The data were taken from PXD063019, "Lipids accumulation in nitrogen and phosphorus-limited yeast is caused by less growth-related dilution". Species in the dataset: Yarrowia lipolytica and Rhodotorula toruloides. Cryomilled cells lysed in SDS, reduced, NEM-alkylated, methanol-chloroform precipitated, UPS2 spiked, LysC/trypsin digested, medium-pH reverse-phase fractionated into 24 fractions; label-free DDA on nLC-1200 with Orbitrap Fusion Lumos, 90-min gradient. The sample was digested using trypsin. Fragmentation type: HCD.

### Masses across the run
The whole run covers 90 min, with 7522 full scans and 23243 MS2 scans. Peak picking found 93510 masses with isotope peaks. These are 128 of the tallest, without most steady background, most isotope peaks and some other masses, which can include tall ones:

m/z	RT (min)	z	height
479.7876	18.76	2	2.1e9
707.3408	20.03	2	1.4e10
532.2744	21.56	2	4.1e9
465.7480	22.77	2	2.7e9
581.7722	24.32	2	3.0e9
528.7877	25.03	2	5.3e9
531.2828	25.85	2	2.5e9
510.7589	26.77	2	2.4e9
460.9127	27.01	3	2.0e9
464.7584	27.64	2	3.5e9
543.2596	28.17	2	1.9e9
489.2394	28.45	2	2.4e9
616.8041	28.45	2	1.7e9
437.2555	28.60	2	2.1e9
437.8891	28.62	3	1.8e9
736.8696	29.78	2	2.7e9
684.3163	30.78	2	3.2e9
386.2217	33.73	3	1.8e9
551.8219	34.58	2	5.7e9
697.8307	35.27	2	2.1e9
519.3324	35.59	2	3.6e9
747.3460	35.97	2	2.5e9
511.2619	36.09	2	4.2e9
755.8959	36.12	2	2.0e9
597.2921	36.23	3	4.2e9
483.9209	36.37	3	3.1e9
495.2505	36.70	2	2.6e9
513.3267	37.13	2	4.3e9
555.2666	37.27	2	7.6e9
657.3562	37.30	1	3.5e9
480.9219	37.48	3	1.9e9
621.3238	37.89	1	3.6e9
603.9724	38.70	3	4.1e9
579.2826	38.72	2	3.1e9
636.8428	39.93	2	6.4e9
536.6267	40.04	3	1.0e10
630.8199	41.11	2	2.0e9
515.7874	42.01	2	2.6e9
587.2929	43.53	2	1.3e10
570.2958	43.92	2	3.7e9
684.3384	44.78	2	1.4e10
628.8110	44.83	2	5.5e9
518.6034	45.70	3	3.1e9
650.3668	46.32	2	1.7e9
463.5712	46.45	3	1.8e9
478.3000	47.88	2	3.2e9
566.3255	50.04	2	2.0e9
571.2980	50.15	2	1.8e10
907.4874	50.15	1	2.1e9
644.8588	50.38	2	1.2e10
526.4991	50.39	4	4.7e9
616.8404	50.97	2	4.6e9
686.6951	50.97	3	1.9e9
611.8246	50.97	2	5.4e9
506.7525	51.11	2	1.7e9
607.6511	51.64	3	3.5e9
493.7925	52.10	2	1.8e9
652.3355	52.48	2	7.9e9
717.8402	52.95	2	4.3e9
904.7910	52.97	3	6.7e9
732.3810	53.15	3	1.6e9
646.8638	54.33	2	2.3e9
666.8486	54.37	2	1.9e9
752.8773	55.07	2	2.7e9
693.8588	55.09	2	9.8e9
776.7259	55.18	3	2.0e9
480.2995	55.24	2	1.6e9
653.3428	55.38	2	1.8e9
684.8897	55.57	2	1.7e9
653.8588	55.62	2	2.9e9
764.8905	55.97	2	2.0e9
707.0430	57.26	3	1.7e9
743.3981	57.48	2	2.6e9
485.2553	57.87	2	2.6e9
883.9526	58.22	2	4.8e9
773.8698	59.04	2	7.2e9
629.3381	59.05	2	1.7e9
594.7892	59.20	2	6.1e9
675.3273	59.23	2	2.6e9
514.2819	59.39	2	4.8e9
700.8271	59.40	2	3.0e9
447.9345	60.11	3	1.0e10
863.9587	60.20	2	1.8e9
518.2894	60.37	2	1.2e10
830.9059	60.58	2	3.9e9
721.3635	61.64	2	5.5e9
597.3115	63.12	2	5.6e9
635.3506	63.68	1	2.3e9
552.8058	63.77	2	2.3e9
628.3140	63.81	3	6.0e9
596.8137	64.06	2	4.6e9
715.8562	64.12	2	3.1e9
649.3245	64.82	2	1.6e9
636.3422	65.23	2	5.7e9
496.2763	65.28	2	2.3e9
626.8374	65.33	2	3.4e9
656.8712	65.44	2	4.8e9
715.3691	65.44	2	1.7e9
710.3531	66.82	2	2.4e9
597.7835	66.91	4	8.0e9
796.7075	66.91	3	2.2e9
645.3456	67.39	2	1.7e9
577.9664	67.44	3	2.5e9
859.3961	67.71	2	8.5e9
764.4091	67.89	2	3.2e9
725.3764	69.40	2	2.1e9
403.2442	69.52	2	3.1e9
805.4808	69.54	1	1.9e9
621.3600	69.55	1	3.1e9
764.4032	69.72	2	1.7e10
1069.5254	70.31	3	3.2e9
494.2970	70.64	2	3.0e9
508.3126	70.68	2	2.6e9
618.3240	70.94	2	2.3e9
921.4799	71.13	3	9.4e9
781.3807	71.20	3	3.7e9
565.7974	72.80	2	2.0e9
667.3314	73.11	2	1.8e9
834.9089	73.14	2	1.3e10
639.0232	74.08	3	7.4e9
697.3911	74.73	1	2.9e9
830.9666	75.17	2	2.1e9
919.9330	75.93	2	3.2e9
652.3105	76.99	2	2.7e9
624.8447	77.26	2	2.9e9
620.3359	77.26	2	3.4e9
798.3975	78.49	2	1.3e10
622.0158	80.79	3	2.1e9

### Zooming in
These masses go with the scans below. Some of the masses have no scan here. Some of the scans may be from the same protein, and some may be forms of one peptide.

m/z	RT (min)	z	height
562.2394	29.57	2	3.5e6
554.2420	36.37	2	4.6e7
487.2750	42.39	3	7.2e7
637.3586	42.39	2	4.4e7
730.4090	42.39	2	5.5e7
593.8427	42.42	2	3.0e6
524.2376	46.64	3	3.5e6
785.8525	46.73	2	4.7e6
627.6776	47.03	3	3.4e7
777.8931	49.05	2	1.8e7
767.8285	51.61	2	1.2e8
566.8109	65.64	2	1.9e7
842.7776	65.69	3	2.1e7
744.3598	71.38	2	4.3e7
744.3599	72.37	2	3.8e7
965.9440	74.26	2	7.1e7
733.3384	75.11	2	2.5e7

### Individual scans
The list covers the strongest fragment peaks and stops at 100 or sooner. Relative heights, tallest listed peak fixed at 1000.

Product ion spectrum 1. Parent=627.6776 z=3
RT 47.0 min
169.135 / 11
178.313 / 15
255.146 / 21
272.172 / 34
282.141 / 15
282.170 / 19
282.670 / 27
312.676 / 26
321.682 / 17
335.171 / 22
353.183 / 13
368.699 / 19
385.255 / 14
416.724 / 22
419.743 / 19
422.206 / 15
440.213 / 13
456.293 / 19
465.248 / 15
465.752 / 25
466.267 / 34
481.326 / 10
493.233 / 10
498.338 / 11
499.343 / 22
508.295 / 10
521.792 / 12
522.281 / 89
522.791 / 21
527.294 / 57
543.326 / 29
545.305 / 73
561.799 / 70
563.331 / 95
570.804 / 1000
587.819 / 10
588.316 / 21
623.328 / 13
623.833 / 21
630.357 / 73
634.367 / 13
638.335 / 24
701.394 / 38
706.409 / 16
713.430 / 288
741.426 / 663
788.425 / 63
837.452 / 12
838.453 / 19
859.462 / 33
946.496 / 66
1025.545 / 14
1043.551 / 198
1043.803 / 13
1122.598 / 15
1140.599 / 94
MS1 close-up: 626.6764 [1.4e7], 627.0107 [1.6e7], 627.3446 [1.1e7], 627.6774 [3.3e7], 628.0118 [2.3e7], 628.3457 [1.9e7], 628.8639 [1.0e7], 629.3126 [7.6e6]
Interpreted peaks: y12²⁺ 570.804, b7 741.426, a7 713.430, y11 1043.551, y12 1140.599, y11²⁺ 522.281, y6 630.357, b5 545.305, y12-H2O²⁺ 561.799, y10 946.496, y8 788.425, b5-H2O 527.294, y7 701.394, y2 272.172, y9 859.462, y5 543.326, b6-H2O²⁺ 312.676, y2-NH3 255.146, b8²⁺ 419.743, y4 456.293, b6²⁺ 321.682, y12-H2O 1122.598, y11-H2O 1025.545, y3 385.255, internal-PPSA 353.183, internal-PPSAS 440.213
Peptide matches:
1) RSSLTPVPPSASASSALPR (confidence 99%)

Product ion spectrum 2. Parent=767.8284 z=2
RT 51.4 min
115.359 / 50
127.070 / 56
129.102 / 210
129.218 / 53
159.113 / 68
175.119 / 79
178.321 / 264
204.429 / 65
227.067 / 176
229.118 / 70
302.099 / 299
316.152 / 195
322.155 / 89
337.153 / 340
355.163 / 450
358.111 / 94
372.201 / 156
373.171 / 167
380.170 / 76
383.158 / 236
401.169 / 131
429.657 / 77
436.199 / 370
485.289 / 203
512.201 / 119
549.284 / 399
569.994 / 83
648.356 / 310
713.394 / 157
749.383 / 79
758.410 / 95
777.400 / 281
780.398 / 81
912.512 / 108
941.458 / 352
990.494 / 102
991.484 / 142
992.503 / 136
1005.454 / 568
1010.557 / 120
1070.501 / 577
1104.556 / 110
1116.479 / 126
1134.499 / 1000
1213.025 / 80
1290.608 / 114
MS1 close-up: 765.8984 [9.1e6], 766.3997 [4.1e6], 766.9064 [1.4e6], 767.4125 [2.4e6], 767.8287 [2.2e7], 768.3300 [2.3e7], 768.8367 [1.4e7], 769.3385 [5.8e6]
Interpreted peaks: y8 1134.499, y8-CH4SO 1070.501, y7 1005.454, y4 549.284, y3 436.199, y7-CH4SO 941.458, y5 648.356, b3 302.099, y6 777.400, b4-H2O 383.158, y4-CH4SO 485.289, b2-H2O 227.067, a4 373.171, y6-CH4SO 713.394, y3-CH4SO 372.201, b4 401.169, y8-H2O 1116.479, b5-H2O 512.201, internal-EC(nem) 358.111, y2 322.155, y1 175.119, internal-VE 229.118
Peptide matches:
1) EDGVEC(nem)EVINM(ox)R (confidence 99%)

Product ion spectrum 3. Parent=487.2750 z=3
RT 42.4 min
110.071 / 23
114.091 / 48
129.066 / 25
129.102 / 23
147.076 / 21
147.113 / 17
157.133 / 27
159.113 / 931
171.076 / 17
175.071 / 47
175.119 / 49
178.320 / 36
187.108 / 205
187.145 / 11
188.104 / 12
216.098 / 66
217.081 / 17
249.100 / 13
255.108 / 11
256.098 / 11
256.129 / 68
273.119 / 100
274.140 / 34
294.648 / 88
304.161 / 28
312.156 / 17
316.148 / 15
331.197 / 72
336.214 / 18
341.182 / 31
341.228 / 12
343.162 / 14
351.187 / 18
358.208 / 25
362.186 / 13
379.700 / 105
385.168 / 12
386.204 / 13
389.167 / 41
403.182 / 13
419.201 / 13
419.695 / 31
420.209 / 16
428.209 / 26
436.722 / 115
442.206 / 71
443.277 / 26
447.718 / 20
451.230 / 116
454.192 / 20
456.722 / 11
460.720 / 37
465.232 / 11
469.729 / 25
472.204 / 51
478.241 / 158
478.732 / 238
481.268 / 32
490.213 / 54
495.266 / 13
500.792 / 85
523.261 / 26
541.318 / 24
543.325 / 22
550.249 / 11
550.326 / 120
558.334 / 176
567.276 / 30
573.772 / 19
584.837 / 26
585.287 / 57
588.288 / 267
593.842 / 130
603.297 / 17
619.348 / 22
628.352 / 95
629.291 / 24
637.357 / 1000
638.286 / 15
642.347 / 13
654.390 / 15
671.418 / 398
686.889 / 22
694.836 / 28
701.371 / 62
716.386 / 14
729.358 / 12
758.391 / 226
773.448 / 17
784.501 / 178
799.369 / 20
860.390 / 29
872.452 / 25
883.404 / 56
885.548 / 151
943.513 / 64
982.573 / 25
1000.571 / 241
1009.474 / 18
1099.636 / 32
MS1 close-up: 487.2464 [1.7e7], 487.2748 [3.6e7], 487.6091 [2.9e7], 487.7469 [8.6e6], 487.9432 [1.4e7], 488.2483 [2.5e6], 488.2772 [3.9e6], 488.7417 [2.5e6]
Interpreted peaks: y12²⁺ 637.357, a2 159.113, y6 671.418, y9 1000.571, b2 187.108, y7 784.501, y5 558.334, y8 885.548, y11²⁺ 593.842, y10²⁺ 550.326, y12-H2O²⁺ 628.352, y9²⁺ 500.792, y3 331.197, b3-H2O 256.129, internal-SS 175.071, internal-SSVD 389.167, b3 274.140, y10 1099.636, prec-H2O³⁺ 481.268, y11-H2O²⁺ 584.837, y8²⁺ 443.277, y9-H2O 982.573, y1-H2O 129.102, y13²⁺ 686.889, internal-SS-CO 147.076, y6²⁺ 336.214, y1 147.113, internal-DT 217.081, internal-VDT 316.148, y6-NH3 654.390, b4-H2O 343.162, internal-SVDT 403.182, internal-IAR 341.228
Peptide matches:
1) SVSSVDTIIARPSK (confidence 99%)

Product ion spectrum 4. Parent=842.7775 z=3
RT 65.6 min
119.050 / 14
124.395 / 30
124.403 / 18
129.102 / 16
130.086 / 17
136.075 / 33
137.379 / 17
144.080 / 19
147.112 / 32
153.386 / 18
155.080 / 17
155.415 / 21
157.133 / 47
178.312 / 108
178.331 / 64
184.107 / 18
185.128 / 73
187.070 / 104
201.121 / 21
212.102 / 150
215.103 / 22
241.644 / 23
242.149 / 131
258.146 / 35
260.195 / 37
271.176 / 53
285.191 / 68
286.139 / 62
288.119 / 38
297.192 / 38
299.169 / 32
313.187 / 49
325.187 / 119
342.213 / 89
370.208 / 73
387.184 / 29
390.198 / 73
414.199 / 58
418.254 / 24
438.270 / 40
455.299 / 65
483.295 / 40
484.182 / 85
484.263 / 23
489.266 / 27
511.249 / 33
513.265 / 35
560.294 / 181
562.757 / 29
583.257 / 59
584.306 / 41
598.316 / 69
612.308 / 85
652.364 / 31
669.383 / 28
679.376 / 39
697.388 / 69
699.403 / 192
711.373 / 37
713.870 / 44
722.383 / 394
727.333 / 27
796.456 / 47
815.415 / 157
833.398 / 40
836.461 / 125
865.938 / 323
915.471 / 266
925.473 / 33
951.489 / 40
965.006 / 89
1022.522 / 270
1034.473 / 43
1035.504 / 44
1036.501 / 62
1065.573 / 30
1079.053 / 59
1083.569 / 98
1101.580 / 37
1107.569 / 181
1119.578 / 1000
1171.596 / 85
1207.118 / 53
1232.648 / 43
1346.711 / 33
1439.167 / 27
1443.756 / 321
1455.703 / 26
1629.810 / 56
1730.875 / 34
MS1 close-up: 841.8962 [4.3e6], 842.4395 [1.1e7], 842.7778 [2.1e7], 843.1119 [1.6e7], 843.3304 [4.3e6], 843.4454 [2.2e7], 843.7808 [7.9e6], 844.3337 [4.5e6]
Interpreted peaks: y10 1119.578, y13²⁺ 722.383, y16²⁺ 865.938, y13 1443.756, y9 1022.522, y17²⁺ 915.471, y6 699.403, y10²⁺ 560.294, y21²⁺ 1107.569, y15²⁺ 815.415, internal-PN 212.102, b3 242.149, y7 836.461, internal-PNI 325.187, internal-GE 187.070, b12 1083.569, a5 342.213, y18²⁺ 965.006, y23²⁺ 1171.596, b5 370.208, b2 185.128, y3 390.198, b7 598.316, b8 697.388, a4 285.191, a6 455.299, internal-GLD 286.139, y20²⁺ 1079.053, y15 1629.810, y24²⁺ 1207.118, b4 313.187, a2 157.133, b9 796.456, y13-NH3²⁺ 713.870, y11 1232.648, b6 483.295, y8 951.489, b8-H2O 679.376, internal-TGE 288.119, y2-H2O 258.146, y16 1730.875, y12 1346.711, y1 147.112, internal-GAGL 299.169, internal-VTGE 387.184, y4 489.266, internal-DV 215.103, internal-VT 201.121, internal-PN-CO 184.107, y1-NH3 130.086, y1-H2O 129.102
Peptide matches:
1) LAGAGLDVVTGEPNIPADHPLVNEK (confidence 99%)

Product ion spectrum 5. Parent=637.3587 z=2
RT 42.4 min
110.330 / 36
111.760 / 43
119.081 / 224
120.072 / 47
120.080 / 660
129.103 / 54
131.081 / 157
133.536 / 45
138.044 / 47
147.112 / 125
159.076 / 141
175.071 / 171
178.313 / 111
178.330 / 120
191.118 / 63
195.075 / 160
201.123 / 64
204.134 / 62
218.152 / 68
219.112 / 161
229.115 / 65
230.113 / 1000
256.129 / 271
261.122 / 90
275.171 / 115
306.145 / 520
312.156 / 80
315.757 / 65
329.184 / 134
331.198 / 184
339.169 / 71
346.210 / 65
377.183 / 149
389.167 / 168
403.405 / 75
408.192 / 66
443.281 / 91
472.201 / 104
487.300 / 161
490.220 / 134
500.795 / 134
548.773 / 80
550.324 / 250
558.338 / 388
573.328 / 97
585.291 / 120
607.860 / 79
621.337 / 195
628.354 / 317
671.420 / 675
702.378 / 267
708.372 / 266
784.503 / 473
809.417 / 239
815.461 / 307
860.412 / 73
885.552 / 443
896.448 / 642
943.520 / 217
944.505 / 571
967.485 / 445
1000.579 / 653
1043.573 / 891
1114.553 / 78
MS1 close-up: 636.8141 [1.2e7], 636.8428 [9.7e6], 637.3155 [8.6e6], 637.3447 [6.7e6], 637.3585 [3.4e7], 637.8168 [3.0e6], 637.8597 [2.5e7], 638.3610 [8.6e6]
Against scan 3, this peptide measures about 186.10 Da lighter. The two peak together, so the shorter may have broken off the longer in the ion source. The peaks in common include that scan's y5, y6, y7, y8, y8²⁺, y9, y9²⁺ and y10²⁺.
Interpreted peaks: y6 671.420, y9 1000.579, y7 784.503, y8 885.552, y5 558.338, prec-H2O²⁺ 628.354, b3-H2O 256.129, y10²⁺ 550.324, b9 943.520, y3 331.198, b2 175.071, b4 389.167, y4 487.300, y9²⁺ 500.795, b5 490.220, y1 147.112, b6-H2O 585.291, b5-H2O 472.201, y8²⁺ 443.281, y1-H2O 129.103
Peptide matches:
1) SSVDTIIARPSK (confidence 99%)

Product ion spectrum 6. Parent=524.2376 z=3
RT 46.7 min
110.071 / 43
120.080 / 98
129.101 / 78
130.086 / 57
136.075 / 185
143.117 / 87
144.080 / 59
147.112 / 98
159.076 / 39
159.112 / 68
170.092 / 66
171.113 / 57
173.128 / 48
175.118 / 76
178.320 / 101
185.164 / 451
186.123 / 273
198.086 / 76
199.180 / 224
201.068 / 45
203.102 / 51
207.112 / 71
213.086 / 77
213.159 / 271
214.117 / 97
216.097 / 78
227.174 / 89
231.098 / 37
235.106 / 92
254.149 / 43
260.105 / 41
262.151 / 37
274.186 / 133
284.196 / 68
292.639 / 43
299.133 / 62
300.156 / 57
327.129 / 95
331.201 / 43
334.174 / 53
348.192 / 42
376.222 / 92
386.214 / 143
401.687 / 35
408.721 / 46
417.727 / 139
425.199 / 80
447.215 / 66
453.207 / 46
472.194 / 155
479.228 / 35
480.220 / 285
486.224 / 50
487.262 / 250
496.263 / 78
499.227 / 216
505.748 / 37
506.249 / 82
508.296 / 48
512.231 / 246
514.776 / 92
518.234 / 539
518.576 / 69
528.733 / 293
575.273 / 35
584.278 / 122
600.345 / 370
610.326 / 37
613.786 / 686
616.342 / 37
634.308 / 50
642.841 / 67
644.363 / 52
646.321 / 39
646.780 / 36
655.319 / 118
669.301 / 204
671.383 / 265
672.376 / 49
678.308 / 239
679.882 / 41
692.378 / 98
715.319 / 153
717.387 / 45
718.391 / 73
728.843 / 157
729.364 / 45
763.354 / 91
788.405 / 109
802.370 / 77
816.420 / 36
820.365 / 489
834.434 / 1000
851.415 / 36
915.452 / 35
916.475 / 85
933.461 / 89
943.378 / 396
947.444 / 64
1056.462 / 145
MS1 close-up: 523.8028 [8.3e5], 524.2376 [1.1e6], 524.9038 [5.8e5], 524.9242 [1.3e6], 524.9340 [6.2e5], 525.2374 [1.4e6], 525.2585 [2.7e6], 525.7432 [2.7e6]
Interpreted peaks: y10²⁺ 613.786, prec-H2O³⁺ 518.234, y7 943.378, y8²⁺ 528.733, y11²⁺ 678.308, y11-H2O²⁺ 669.301, y12²⁺ 728.843, y7²⁺ 472.194, y6 715.319, y8 1056.462, y5 584.278, y1 147.112, b4-H2O 327.129, b3 216.097, y1-H2O 129.101, b3-H2O 198.086, internal-GLL 284.196, y4 447.215, internal-EGL 300.156, y1-NH3 130.086, y12³⁺ 486.224, y5²⁺ 292.639, imm H 110.071, b7-H2O 610.326
Peptide matches:
1) GGTEGLLC(nem)MHNGEK (confidence 99%)
Likely co-fragmented peptide: LVYALTPNR (2+, m/z 523.80): y1 175.118, b2 213.159, b3 376.222, y3 386.214, y4 487.262, y5 600.345, y6 671.383

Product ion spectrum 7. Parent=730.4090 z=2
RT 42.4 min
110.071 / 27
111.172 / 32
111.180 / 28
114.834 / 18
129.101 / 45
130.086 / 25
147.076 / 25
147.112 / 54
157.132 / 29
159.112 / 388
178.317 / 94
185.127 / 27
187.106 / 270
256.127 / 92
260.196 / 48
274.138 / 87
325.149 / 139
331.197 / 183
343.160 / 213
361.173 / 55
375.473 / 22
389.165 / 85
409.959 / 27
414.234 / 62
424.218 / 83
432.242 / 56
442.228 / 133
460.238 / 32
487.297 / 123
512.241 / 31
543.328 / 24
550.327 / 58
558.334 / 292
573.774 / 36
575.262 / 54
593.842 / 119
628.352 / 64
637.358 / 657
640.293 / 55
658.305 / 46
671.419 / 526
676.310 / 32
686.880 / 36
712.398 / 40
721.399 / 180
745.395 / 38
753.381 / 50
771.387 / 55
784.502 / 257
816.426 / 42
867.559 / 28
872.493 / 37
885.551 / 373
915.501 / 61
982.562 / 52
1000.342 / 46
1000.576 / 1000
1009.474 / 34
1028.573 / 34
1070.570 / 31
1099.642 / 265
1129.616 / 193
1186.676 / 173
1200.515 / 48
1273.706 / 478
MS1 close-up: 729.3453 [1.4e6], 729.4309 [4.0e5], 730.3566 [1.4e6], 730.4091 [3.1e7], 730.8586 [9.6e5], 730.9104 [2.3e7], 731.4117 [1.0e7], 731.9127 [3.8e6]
The same neutral mass as scan 3, at another charge and at about the same time. Recurring here: that scan's y6, y7, y8, y9, y10, y10²⁺, y11²⁺ and y12²⁺.
Interpreted peaks: y9 1000.576, y12²⁺ 637.358, y6 671.419, y12 1273.706, a2 159.112, y8 885.551, y5 558.334, b2 187.106, y10 1099.642, y7 784.502, b4-H2O 343.160, b11 1129.616, y3 331.197, prec-H2O²⁺ 721.399, y11 1186.676, b5-H2O 442.228, y4 487.297, y11²⁺ 593.842, b3-H2O 256.127, b3 274.138, internal-SSVD 389.165, y12-H2O²⁺ 628.352, y10²⁺ 550.327, a5 432.242, b4 361.173, b8-H2O 771.387, b6 575.262, y1 147.112, y9-H2O 982.562, b7-H2O 658.305, y1-H2O 129.101, b5 460.238, b7 676.310, internal-IA-CO 157.132, internal-IA 185.127, y1-NH3 130.086
Peptide matches:
1) SVSSVDTIIARPSK (confidence 99%)

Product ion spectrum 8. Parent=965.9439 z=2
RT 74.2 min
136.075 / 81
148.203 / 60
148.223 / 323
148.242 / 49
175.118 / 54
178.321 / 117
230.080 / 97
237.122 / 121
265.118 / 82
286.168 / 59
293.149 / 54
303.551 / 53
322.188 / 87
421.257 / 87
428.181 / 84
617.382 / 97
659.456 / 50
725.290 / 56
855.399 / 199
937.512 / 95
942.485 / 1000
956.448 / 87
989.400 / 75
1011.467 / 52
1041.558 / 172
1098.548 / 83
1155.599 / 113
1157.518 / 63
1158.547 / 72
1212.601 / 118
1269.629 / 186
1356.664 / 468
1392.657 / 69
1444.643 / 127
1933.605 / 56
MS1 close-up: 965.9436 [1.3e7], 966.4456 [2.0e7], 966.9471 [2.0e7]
Interpreted peaks: y7 942.485, y12 1356.664, y11 1269.629, y8 1041.558, a2 237.122, y10 1212.601, y9 1155.599, y5 617.382, y2 322.188, y3 421.257, b3 428.181, b2 265.118, imm Y 136.075, b9 989.400, y1 175.118
Peptide matches:
1) TYYM(ox)SGGNVPC(nem)PVVFR (confidence 99%)

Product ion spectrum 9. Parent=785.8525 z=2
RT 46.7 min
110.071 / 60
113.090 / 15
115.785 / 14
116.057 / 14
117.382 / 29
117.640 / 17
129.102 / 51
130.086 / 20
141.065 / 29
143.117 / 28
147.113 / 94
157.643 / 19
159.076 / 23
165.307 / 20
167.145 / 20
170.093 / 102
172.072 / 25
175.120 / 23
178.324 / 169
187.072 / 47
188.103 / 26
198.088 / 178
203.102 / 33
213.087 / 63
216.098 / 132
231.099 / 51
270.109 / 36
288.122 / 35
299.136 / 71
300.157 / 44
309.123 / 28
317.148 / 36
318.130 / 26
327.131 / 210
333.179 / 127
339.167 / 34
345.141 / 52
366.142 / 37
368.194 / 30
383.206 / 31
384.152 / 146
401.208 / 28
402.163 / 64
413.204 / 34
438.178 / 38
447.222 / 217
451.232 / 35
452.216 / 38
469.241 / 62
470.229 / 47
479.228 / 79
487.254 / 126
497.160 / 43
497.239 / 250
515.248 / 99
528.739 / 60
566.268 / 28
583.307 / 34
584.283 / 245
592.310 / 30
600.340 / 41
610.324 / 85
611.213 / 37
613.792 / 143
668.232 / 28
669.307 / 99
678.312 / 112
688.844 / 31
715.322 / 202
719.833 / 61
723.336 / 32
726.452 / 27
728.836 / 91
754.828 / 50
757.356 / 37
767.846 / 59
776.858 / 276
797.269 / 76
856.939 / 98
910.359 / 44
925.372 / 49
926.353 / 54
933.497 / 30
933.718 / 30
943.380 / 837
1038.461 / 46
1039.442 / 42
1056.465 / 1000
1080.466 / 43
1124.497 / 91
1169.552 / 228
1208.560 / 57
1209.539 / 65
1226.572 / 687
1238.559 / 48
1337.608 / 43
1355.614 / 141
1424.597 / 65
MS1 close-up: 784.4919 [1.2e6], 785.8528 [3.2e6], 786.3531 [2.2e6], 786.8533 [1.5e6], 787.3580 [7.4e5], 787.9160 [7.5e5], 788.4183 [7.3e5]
The same neutral mass as scan 6, in a different charge state and at about the same time. Shared peaks include scan 6's y5, y6, y7, y8, y8²⁺, y10²⁺, y11²⁺ and y12²⁺.
Interpreted peaks: y8 1056.465, y7 943.380, y10 1226.572, prec-H2O²⁺ 776.858, b6-H2O 497.239, y5 584.283, y9 1169.552, y4 447.222, b4-H2O 327.131, y6 715.322, b3-H2O 198.088, b5-H2O 384.152, y10²⁺ 613.792, y11 1355.614, b3 216.098, y3 333.179, a6 487.254, y11²⁺ 678.312, b6 515.248, y11-H2O²⁺ 669.307, y1 147.113, y12²⁺ 728.836, b10 1124.497, b7-H2O 610.324, y10-NH3 1209.539, b13 1424.597, b5 402.163, internal-TE-H2O 213.087, y12-H2O²⁺ 719.833, y8²⁺ 528.739, imm H 110.071, y10-H2O 1208.560, y7-NH3 926.353, b4 345.141, internal-TE 231.099, y1-H2O 129.102, y7-H2O 925.372, internal-EG 187.072, y8-H2O 1038.461, internal-EGL 300.157, y11-H2O 1337.608, y8-NH3 1039.442, internal-HNGE 438.178, internal-C(nem)MHN 611.213, a4 317.148, internal-GTE-H2O 270.109, internal-GTE 288.122, internal-TE-CO 203.102, internal-GT-H2O 141.065, y5-H2O 566.268, internal-TEGL 401.208, a3 188.103, internal-NG 172.072, internal-GT 159.076, y1-NH3 130.086
Peptide matches:
1) GGTEGLLC(nem)MHNGEK (confidence 99%)

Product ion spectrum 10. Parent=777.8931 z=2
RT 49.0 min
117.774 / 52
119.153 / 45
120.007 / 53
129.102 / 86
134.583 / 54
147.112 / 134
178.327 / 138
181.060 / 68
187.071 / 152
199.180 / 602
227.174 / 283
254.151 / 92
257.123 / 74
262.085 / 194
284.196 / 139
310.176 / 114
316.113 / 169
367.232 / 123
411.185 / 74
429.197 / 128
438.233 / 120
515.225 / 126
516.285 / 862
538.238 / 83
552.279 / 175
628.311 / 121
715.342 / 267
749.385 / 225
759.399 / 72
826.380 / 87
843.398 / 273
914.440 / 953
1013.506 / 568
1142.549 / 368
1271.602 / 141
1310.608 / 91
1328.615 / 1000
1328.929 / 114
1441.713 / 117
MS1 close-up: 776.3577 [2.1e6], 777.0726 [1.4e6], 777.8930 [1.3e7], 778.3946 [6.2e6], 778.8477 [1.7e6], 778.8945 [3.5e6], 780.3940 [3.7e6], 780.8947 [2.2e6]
Interpreted peaks: y12 1328.615, y8 914.440, a2 199.180, y9 1013.506, y10 1142.549, b2 227.174, y7 843.398, y6 715.342, y5 552.279, internal-GEE 316.113, internal-GE 187.071, y11 1271.602, b3 284.196, y1 147.112, internal-LGEE 429.197, y4 438.233, y13 1441.713, y2 310.176, y12-H2O 1310.608, y7-NH3 826.380, y1-H2O 129.102
Peptide matches:
1) ILGEEVAQYNGAYK (confidence 99%)

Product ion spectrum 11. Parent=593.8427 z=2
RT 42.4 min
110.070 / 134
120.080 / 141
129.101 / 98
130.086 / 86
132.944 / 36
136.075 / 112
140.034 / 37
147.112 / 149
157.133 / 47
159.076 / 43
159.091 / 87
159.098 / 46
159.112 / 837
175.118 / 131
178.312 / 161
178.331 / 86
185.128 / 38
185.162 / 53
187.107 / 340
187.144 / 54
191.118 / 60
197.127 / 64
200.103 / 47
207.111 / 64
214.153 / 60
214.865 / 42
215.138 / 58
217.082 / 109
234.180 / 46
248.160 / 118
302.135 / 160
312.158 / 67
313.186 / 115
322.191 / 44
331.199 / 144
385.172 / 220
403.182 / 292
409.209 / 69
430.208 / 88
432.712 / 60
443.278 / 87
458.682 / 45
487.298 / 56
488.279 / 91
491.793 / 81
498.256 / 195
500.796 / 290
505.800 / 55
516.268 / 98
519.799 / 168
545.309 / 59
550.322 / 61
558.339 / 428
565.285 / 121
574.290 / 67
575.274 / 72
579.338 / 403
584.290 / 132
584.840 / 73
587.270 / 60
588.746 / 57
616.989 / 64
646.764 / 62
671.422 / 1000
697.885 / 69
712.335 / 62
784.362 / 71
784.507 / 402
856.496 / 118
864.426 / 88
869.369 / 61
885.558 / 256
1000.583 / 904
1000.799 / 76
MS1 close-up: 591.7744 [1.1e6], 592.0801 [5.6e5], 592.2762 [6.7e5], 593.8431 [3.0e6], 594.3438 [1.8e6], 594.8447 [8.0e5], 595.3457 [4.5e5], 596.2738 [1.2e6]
Compared with scan 5, the neutral mass is about 87.03 Da lighter. Shared peaks include scan 5's y5, y6, y7, y8, y8²⁺, y9, y9²⁺ and y10²⁺. Moved by the same mass: that scan's b4 to 302.135 (b3 here), b5 to 403.182 (b4 here), b9 to 856.496 (b8 here).
Interpreted peaks: y6 671.422, y9 1000.583, a2 159.112, y5 558.339, y7 784.507, b2 187.107, b4 403.182, y9²⁺ 500.796, y8 885.558, b4-H2O 385.172, b5-H2O 498.256, b3 302.135, y1 147.112, y3 331.199, b8 856.496, y3-H2O 313.186, internal-DT 217.082, y1-H2O 129.101, b5 516.268, y8²⁺ 443.278, y1-NH3 130.086, y9-H2O²⁺ 491.793, prec-H2O²⁺ 584.840, internal-TI-H2O 197.127, y10²⁺ 550.322, internal-TI 215.138, y4 487.298, internal-TI-CO 187.144, internal-IA-CO 157.133, internal-IA 185.128
Peptide matches:
1) SVDTIIARPSK (confidence 99%)

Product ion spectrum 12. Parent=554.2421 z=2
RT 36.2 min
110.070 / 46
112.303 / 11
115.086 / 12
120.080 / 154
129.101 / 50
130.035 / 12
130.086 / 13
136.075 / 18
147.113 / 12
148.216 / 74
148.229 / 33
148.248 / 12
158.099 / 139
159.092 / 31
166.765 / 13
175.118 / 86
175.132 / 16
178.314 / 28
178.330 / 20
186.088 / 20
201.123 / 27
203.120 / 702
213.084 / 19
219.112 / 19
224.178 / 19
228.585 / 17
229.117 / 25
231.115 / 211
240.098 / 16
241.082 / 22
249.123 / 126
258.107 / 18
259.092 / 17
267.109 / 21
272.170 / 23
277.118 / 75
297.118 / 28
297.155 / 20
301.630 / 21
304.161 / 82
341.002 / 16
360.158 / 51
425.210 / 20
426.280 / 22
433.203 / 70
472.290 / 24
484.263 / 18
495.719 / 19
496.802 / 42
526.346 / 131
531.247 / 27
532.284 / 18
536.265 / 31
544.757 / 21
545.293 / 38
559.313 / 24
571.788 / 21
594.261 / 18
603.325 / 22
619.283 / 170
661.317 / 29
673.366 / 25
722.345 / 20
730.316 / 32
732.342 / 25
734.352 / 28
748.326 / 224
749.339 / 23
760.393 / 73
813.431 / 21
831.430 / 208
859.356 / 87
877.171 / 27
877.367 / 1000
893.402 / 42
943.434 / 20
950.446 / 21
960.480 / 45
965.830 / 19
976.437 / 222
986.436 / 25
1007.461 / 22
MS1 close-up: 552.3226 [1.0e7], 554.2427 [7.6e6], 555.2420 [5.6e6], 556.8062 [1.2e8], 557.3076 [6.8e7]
Interpreted peaks: y6 877.367, a2 203.120, y5 748.326, y7 976.437, b2 231.115, y4 619.283, y6-H2O 859.356, y1 175.118, y2 304.161, y3 433.203, b3 360.158, y5-H2O 730.316, imm W 159.092, internal-VE-CO 201.123, internal-VE 229.117, internal-EE-H2O 241.082, y4-NH3²⁺ 301.630, internal-EE 259.092
Peptide matches:
1) MVEEWEER (confidence 99%)

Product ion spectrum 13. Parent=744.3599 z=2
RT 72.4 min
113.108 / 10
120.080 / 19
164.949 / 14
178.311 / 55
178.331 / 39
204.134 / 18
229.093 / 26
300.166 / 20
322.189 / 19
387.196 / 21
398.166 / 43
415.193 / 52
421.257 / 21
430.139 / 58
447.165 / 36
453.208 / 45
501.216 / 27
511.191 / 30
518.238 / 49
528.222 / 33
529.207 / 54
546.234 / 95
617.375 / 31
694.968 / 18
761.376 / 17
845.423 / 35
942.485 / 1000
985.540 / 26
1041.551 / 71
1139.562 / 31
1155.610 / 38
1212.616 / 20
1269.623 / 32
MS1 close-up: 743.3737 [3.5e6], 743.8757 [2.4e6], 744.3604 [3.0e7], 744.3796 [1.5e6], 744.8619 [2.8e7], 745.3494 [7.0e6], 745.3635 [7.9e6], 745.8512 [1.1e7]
Compared with scan 8, the neutral mass is about 443.17 Da lighter. The peaks in common include scan 8's y2, y3, y5, y7, y8, y9, y10 and y11. Moved by the same mass: scan 8's b9 to 546.234 (b6 here).
Interpreted peaks: y7 942.485, b6 546.234, y8 1041.551, b5-NH3 430.139, b6-NH3 529.207, a6 518.238, y9 1155.610, b5 447.165, y6 845.423, b6-H2O 528.222, y11 1269.623, y5 617.375, internal-GGN 229.093, y3 421.257, y10 1212.616, y2 322.189, imm F 120.080
Peptide matches:
1) MSGGNVPC(nem)PVVFR (confidence 99%)

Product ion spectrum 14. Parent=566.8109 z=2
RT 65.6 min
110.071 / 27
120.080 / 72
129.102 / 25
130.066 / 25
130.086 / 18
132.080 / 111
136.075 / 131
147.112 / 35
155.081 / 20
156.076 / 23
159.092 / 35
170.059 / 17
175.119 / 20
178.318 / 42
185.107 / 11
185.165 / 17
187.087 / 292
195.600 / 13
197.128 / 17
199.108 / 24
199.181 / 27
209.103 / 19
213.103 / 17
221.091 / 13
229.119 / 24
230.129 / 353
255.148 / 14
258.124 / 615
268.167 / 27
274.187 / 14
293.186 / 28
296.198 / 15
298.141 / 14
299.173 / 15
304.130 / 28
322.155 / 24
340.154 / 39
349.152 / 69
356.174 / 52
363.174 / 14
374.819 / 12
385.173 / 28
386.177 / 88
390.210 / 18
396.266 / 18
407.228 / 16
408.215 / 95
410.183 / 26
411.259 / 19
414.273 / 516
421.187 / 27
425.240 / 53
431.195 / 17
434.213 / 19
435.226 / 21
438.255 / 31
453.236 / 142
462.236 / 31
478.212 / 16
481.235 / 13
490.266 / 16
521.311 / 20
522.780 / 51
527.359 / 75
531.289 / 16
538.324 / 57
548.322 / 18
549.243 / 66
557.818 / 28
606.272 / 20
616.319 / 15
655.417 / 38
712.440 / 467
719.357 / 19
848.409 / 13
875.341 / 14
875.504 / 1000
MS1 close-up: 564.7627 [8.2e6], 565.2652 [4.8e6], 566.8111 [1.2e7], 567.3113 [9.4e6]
Interpreted peaks: y8 875.504, b2 258.124, y4 414.273, y7 712.440, a2 230.129, imm Y 136.075, y5 527.359, internal-YGQ 349.152, y9-NH3²⁺ 522.780, y6 655.417, y1 147.112, imm W 159.092, y8²⁺ 438.255, internal-YGQI 462.236, internal-IPG 268.167, b3 421.187, y1-H2O 129.102, internal-PG 155.081, b5 606.272, b6 719.357, y1-NH3 130.086, b4 478.212, y9²⁺ 531.289, internal-GQI 299.173, internal-YG 221.091
Peptide matches:
1) AWYGQIPGLK (confidence 99%)

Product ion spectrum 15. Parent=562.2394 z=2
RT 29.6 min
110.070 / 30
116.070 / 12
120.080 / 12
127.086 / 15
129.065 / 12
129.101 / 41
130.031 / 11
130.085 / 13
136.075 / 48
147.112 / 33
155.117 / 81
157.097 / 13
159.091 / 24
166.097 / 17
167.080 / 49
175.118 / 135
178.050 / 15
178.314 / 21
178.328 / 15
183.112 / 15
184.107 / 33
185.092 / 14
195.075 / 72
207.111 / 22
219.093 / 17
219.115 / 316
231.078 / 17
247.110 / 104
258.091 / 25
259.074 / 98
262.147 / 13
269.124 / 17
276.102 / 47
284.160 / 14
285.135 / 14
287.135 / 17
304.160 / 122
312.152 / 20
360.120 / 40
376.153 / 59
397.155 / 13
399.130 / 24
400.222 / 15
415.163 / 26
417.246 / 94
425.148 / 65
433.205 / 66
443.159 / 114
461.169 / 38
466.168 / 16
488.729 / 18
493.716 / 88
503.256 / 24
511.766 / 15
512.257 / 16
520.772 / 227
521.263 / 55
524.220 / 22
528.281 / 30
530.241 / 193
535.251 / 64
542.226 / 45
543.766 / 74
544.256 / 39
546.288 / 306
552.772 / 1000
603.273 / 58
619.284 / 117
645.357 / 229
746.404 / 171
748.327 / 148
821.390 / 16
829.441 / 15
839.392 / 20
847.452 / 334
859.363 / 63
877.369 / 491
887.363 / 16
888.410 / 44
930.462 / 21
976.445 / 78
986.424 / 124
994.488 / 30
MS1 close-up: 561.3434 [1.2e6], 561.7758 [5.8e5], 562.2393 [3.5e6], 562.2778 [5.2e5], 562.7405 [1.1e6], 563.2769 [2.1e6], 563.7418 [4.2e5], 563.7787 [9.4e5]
Compared with scan 12, this peptide measures about 15.99 Da heavier. The peaks in common include scan 12's y1, y2, y3, y4, y5, y6 and y7. Shifted by that mass: scan 12's b2 to 247.110, b3 to 376.153.
Interpreted peaks: y6 877.369, a2 219.115, prec-CH4SO²⁺ 530.241, y5 748.327, y1 175.118, y2 304.160, y4 619.284, b2 247.110, y7 976.445, y3 433.205, y6-H2O 859.363, b3 376.153, imm W 159.091, y7²⁺ 488.729, y2-NH3 287.135, b2-CH4SO 183.112
Peptide matches:
1) M(ox)VEEWEER (confidence 99%)

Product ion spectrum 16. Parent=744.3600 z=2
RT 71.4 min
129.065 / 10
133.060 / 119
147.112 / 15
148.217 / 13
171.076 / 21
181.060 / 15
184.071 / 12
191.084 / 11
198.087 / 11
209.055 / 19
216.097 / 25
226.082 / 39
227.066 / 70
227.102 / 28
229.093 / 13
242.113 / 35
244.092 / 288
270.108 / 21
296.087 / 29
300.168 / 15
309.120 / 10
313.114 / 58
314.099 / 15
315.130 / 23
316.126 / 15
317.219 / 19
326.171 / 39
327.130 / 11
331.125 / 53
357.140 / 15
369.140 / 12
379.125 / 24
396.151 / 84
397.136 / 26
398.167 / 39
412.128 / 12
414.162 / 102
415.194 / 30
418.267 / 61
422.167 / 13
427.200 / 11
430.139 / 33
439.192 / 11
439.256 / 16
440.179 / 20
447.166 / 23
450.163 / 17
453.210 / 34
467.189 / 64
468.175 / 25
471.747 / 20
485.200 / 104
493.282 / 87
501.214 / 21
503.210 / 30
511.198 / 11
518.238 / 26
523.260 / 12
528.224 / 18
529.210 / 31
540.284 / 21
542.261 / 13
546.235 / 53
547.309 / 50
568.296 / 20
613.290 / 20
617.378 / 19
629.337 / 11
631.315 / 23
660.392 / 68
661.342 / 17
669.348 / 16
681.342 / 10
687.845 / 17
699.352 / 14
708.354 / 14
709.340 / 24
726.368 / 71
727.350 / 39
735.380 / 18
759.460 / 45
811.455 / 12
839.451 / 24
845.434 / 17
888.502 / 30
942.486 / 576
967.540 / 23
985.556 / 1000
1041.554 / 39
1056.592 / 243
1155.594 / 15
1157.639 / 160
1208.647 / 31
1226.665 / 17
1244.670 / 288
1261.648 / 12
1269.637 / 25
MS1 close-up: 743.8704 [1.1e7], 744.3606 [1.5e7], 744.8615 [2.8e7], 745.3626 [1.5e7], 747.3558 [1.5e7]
Same precursor as scan 13. Recurring here: that scan's b5, b6, y5, y6, y7, y8, y9 and y11.
Interpreted peaks: y7 942.486, b6 546.235, y8 1041.554, b5-NH3 430.139, b6-NH3 529.210, a6 518.238, y11 1269.637, b5 447.166, y7²⁺ 471.747, y5 617.378, b6-H2O 528.224, y6 845.434, y9 1155.594, a2 191.084
Peptide matches:
1) MSGGNVPC(nem)PVVFR (confidence 99%)

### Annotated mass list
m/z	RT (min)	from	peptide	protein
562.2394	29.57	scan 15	M(ox)VEEWEER	FHA domain-containing protein (A0A0K3CNH3)
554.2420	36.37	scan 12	MVEEWEER	FHA domain-containing protein (A0A0K3CNH3)
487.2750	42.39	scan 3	SVSSVDTIIARPSK	FHA domain-containing protein (A0A0K3CNH3)
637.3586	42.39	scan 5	SSVDTIIARPSK	FHA domain-containing protein (A0A0K3CNH3)
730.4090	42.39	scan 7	SVSSVDTIIARPSK	FHA domain-containing protein (A0A0K3CNH3)
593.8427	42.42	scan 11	SVDTIIARPSK	FHA domain-containing protein (A0A0K3CNH3)
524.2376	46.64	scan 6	GGTEGLLC(nem)MHNGEK	Glyoxylate reductase (A0A2S9ZYM4)
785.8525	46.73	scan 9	GGTEGLLC(nem)MHNGEK	Glyoxylate reductase (A0A2S9ZYM4)
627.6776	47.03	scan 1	RSSLTPVPPSASASSALPR	FHA domain-containing protein (A0A0K3CNH3)
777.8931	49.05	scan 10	ILGEEVAQYNGAYK	Pyruvate dehydrogenase E1 component subunit beta (A0A061AJ92)
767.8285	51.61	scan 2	EDGVEC(nem)EVINM(ox)R	Pyruvate dehydrogenase E1 component subunit beta (A0A061AJ92)
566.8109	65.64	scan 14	AWYGQIPGLK	Pyruvate dehydrogenase E1 component subunit beta (A0A061AJ92)
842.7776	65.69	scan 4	LAGAGLDVVTGEPNIPADHPLVNEK	Glyoxylate reductase (A0A2S9ZYM4)
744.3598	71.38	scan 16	MSGGNVPC(nem)PVVFR	Pyruvate dehydrogenase E1 component subunit beta (A0A061AJ92)
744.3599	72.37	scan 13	MSGGNVPC(nem)PVVFR	Pyruvate dehydrogenase E1 component subunit beta (A0A061AJ92)
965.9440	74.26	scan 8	TYYM(ox)SGGNVPC(nem)PVVFR	Pyruvate dehydrogenase E1 component subunit beta (A0A061AJ92)
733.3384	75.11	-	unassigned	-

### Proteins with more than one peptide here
- Scans 1, 3, 5, 7, 11, 12 and 15: 5 peptides of FHA domain-containing protein (FGENESH: predicted gene_13.219, A0A0K3CNH3). These scans cover residues 419-432, 595-602 and 678-696 of its 778 residues.
- Scans 2, 8, 10, 13, 14 and 16: 5 peptides of Pyruvate dehydrogenase E1 component subunit beta (RHTO0S_02e11936g, A0A061AJ92). These scans cover residues 98-111, 173-188, 207-216 and 302-313 of its 404 residues.
- Scans 4, 6 and 9: 2 peptides of Glyoxylate reductase (AAT19DRAFT_11036, A0A2S9ZYM4). These scans cover residues 55-68 and 286-310 of its 354 residues.